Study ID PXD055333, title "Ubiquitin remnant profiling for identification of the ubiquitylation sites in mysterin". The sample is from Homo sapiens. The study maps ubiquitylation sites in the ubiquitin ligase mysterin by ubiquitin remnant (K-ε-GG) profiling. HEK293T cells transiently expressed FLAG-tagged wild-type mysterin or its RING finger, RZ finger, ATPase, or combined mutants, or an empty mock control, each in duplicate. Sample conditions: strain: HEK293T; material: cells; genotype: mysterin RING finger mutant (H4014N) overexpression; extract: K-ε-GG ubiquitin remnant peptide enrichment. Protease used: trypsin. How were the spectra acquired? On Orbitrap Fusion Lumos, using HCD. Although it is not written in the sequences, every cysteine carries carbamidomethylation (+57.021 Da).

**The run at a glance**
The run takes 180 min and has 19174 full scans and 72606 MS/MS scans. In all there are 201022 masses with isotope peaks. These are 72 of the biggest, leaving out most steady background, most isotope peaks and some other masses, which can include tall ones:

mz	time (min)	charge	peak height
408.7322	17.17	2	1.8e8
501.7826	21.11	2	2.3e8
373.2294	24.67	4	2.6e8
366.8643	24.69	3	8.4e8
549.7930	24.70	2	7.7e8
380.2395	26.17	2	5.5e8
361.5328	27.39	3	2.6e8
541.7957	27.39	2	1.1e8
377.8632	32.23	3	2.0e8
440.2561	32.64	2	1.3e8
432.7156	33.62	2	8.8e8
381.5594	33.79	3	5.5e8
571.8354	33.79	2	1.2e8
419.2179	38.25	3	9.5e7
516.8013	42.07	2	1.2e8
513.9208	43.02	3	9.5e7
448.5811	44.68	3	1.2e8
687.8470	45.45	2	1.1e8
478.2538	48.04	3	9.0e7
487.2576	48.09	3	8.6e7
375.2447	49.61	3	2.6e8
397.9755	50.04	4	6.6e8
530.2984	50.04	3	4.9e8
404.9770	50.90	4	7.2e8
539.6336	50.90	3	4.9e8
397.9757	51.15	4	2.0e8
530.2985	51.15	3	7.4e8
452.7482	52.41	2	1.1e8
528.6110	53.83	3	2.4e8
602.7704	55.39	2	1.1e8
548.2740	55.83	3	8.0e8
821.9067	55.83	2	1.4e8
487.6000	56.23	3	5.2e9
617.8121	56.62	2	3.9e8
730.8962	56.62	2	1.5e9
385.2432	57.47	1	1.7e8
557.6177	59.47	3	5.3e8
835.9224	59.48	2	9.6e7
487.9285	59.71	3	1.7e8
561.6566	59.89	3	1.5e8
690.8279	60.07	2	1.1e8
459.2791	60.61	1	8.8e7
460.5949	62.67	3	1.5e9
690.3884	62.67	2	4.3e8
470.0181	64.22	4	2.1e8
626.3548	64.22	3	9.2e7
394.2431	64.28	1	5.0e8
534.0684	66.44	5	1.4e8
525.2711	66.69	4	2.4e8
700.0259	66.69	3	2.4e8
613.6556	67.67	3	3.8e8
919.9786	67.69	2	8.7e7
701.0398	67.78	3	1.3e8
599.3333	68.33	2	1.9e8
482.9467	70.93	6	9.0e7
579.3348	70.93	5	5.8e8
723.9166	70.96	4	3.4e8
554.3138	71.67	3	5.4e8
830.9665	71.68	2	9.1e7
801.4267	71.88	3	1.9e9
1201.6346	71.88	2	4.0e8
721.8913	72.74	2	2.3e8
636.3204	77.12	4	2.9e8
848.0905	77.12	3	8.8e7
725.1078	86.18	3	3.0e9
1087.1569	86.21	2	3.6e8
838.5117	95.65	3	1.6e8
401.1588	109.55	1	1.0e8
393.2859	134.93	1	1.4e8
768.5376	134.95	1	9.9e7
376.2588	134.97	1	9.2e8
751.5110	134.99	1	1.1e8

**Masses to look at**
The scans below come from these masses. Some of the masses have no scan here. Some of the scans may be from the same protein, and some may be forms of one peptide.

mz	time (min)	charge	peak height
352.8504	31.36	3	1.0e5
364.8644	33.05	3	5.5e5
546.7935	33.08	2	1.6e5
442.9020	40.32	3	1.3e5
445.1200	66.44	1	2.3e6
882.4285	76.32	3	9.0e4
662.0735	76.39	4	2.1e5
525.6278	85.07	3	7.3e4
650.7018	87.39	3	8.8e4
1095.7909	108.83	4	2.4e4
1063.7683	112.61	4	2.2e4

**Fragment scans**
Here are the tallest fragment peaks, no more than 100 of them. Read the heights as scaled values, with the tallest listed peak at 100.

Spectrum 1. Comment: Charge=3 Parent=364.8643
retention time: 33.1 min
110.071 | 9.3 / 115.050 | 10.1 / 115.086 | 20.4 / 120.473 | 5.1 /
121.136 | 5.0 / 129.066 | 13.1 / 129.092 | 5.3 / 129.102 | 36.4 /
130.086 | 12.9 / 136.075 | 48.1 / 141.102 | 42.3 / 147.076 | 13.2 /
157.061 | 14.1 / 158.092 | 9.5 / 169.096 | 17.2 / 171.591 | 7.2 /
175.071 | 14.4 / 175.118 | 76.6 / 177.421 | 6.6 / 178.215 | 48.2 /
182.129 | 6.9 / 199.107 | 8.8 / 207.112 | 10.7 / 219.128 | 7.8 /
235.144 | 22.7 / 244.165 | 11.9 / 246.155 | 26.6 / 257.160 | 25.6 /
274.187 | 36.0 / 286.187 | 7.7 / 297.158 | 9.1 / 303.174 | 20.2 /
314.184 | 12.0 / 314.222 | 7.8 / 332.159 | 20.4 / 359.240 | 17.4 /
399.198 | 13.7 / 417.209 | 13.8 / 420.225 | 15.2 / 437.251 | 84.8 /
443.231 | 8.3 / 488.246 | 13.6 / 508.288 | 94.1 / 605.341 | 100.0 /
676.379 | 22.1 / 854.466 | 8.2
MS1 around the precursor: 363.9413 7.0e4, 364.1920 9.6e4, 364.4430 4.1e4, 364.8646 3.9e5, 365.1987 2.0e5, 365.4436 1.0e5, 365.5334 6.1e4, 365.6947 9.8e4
Interpretation: SSK(gg)APAYVR - high, 99%
Protein: Telomere length regulation protein TEL2 homolog (TELO2, Q9Y4R8)
What each peak is: imm. Y at 136.075, int. AP-28 at 141.102, a2 at 147.076, b2-18 at 157.061, y1-17 at 158.092, int. AP at 169.096, b2 at 175.071, y1 at 175.118, y3(2+) at 219.128, y2-17 at 257.160, y2 at 274.187, int. K(gg)A-28 at 286.187, y5(2+) at 303.174, int. K(gg)A at 314.184, int. PAY at 332.159, b3-18 at 399.198, b3 at 417.209, y3-17 at 420.225, y3 at 437.251, b4 at 488.246, y4 at 508.288, y5 at 605.341, y6 at 676.379

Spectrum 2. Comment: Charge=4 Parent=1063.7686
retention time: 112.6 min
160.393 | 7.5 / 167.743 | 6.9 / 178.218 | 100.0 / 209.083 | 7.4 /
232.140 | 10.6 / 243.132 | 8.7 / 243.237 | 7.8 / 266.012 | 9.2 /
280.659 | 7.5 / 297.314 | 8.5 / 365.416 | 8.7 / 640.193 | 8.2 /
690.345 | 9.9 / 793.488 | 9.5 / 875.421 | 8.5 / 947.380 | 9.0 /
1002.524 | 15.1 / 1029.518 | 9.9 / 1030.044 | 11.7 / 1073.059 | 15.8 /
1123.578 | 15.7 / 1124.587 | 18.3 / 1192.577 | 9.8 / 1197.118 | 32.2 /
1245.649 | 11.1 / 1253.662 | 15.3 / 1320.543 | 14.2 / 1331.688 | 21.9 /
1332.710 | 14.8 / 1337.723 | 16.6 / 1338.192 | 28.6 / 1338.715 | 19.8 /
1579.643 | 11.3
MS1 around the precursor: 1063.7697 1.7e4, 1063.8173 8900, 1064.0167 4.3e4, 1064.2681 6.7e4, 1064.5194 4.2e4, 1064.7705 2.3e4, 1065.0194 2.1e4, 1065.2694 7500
Interpretation: TTDEELEEMLESGNPAIFTSGIIDSQISK(gg)QALSEIEGR - fairly high, 90%
Protein: Syntaxin-3 (STX3, Q13277)
What each peak is: y2 at 232.140, y6 at 690.345, b8 at 947.380, y9 at 1002.524, y19(2+) at 1073.059, y20(2+) at 1123.578, y21(2+) at 1197.118, y22(2+) at 1253.662, b11 at 1320.543, y11 at 1331.688, y24(2+) at 1337.723

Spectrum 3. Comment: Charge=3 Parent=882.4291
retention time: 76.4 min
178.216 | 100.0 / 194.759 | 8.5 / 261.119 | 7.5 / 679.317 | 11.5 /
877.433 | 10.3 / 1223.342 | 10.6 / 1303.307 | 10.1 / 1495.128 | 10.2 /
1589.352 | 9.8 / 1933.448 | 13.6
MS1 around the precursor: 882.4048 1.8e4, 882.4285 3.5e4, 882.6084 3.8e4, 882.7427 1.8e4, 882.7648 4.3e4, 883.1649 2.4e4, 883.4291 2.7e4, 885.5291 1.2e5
Interpretation: HRPDLLDFDSLSK(gg)DNVFENNR - low, 60%
Protein: MICAL-like protein 1 (MICALL1, Q8N3F8), if the peptide is right
What each peak is: y5 at 679.317, b14(2+) at 877.433

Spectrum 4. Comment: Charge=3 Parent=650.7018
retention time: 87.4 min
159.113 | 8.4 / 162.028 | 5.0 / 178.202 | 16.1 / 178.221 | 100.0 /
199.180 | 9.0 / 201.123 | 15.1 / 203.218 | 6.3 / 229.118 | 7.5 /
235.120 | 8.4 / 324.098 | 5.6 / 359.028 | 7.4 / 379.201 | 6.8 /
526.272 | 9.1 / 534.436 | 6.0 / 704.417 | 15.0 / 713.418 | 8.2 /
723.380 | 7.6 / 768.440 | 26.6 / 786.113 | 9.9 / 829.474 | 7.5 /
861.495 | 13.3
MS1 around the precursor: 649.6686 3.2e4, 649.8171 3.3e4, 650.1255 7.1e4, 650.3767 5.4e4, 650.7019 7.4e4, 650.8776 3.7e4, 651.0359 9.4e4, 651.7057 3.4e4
Interpretation: EVSVELAKVLLHLEEK(gg) - very low, 30%; or EVSVELAK(gg)VLLHLEEK - very low, 30%
The fragments leave the site open.
Protein: Telomere length regulation protein TEL2 homolog (TELO2, Q9Y4R8), if the peptide is right
What each peak is for the first candidate: a2 at 201.123, b2 at 229.118, y12(2+) at 768.440, y14(2+) at 861.495

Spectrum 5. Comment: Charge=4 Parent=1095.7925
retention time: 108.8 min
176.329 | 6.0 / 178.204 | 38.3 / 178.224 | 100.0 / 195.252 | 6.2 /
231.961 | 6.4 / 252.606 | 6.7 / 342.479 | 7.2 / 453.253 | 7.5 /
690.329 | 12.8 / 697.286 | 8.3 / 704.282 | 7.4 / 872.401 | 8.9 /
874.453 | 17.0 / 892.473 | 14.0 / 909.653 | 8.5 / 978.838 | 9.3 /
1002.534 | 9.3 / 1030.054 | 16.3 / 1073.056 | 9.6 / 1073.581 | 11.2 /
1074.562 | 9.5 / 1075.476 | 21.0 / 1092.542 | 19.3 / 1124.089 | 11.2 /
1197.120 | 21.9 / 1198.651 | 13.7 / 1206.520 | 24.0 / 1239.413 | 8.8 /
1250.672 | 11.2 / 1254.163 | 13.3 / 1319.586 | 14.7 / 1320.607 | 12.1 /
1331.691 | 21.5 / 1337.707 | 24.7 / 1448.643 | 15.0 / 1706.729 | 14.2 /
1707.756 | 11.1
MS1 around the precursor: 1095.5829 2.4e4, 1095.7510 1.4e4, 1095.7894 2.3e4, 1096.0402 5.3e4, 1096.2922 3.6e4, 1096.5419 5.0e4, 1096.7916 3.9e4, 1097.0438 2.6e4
Against scan 2, this peptide measures about 128.10 Da heavier. The peaks in common include scan 2's y6, y9, y11, y19(2+), y21(2+) and y24(2+). Moved by the same mass: scan 2's b8 to 1075.476 (b9 here), b11 to 1448.643 (b12 here).
Interpretation: KTTDEELEEMLESGNPAIFTSGIIDSQISK(gg)QALSEIEGR - fairly high, 90%
Protein: Syntaxin-3 (STX3, Q13277)
What each peak is: y6 at 690.329, y8 at 874.453, y9 at 1002.534, y19(2+) at 1073.056, b9 at 1075.476, y21(2+) at 1197.120, b10 at 1206.520, b11 at 1319.586, y11 at 1331.691, y24(2+) at 1337.707, b12 at 1448.643, b15 at 1706.729

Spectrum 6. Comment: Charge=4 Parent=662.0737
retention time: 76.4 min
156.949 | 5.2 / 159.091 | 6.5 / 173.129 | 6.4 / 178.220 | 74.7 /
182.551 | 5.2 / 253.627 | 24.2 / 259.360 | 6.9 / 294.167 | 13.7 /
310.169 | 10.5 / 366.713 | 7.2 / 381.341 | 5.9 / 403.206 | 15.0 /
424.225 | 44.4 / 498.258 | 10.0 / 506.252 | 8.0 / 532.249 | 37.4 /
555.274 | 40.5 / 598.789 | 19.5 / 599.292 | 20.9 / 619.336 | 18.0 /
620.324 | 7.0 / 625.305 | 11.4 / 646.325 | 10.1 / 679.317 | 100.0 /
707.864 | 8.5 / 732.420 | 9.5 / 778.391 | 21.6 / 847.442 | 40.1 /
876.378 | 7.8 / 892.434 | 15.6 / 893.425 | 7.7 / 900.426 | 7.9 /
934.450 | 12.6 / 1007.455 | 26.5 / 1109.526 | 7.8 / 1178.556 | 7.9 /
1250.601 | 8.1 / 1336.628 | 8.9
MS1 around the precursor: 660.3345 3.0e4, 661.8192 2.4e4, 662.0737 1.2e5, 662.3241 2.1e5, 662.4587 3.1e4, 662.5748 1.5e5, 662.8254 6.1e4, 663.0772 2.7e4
Interpretation: HRPDLLDFDSLSK(gg)DNVFENNR - high, 99%
Protein: MICAL-like protein 1 (MICALL1, Q8N3F8)
What each peak is: b4(2+) at 253.627, b2 at 294.167, b5(2+) at 310.169, b6(2+) at 366.713, y3 at 403.206, b7(2+) at 424.225, b4 at 506.252, y4 at 532.249, b9(2+) at 555.274, b10(2+) at 598.789, b10(2+)+i at 599.292, b5 at 619.336, y9(2+) at 625.305, b11-18(2+) at 646.325, y5 at 679.317, b6 at 732.420, y6 at 778.391, b7 at 847.442, y7 at 892.434, b15(2+) at 934.450, y8 at 1007.455, b9 at 1109.526, b10-18 at 1178.556, y10 at 1336.628

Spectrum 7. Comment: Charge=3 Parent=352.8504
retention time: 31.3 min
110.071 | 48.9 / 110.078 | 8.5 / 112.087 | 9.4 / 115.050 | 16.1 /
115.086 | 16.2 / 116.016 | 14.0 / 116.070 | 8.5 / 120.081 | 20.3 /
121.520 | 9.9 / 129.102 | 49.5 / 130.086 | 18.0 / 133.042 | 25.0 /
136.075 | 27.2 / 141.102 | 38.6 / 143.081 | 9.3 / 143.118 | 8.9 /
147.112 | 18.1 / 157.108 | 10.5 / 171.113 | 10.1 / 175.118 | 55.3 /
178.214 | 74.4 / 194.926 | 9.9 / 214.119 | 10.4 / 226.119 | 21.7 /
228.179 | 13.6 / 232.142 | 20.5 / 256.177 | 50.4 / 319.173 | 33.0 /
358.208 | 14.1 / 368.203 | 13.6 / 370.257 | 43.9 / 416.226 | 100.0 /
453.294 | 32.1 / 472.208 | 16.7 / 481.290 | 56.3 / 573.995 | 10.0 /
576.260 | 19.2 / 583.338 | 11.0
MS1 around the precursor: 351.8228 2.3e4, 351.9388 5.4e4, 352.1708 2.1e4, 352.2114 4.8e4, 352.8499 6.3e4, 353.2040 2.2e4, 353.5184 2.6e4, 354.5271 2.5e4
Interpretation: RVPQCPSGR - high, 99%
Protein: Proteasomal ubiquitin receptor ADRM1 (ADRM1, Q16186)
What each peak is: imm. R-17 at 112.087, b2-17(2+) at 120.081, imm. C(cam) at 133.042, y1-18 at 157.108, y1 at 175.118, a2 at 228.179, y2 at 232.142, b2 at 256.177, y3 at 319.173, y4 at 416.226, a4 at 453.294, b4 at 481.290, y5 at 576.260

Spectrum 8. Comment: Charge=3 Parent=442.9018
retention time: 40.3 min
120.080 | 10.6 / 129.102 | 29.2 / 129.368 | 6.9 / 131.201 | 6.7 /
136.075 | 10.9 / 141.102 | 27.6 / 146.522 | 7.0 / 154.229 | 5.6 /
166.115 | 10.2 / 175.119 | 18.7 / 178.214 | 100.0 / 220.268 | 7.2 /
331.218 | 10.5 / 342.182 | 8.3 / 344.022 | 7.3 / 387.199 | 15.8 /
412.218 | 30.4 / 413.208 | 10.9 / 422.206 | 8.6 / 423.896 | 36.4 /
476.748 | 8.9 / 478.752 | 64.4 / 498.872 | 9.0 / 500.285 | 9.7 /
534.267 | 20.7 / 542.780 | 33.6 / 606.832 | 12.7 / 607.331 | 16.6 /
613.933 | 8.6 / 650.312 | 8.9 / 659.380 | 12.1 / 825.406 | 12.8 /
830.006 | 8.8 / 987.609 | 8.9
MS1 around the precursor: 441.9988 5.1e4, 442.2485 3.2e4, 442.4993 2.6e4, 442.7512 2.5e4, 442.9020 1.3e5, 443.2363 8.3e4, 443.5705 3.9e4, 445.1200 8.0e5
Interpretation: K(gg)QLSYFDRR - high, 99%
Protein: Tight junction protein 1 (TJP1, Q07157)
What each peak is: imm. F at 120.080, imm. Y at 136.075, y2(2+) at 166.115, y1 at 175.119, y2 at 331.218, y6-18(2+) at 413.208, y6(2+) at 422.206, y7(2+) at 478.752, y8-17(2+) at 534.267, y8(2+) at 542.780, y6-18 at 825.406

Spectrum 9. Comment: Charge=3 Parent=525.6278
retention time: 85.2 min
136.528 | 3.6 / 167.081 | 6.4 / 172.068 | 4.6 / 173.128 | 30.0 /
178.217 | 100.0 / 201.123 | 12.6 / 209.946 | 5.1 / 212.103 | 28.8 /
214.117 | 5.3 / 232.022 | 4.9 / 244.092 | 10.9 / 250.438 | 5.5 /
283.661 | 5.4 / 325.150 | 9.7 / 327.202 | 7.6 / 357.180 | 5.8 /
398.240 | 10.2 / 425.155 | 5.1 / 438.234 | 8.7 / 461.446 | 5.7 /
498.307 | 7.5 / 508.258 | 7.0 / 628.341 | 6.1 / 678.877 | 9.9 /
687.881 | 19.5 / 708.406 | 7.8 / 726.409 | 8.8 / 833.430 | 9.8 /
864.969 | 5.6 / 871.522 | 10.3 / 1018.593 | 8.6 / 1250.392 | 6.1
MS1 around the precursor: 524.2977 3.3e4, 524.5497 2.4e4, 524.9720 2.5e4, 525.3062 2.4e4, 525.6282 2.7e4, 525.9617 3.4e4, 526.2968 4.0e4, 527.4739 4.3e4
Interpretation: none found

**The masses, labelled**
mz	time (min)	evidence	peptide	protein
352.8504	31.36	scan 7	RVPQCPSGR	ADRM1
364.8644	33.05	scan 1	SSK(gg)APAYVR	TELO2
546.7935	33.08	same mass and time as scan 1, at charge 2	SSK(gg)APAYVR	TELO2
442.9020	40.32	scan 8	K(gg)QLSYFDRR	TJP1
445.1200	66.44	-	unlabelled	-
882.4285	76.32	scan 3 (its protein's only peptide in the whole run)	HRPDLLDFDSLSK(gg)DNVFENNR (uncertain)	MICALL1, if the peptide is right (rests on one peptide)
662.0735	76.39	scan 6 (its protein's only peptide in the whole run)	HRPDLLDFDSLSK(gg)DNVFENNR	MICALL1 (rests on one peptide)
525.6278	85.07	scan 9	unlabelled	-
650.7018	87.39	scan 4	EVSVELAKVLLHLEEK(gg) (only a guess)	TELO2, if the peptide is right
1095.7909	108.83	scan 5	KTTDEELEEMLESGNPAIFTSGIIDSQISK(gg)QALSEIEGR	STX3
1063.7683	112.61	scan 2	TTDEELEEMLESGNPAIFTSGIIDSQISK(gg)QALSEIEGR	STX3

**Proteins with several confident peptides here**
- Scans 2 and 5: 2 peptides of Syntaxin-3 (STX3, Q13277). These scans cover residues 159-197 of its 289 residues.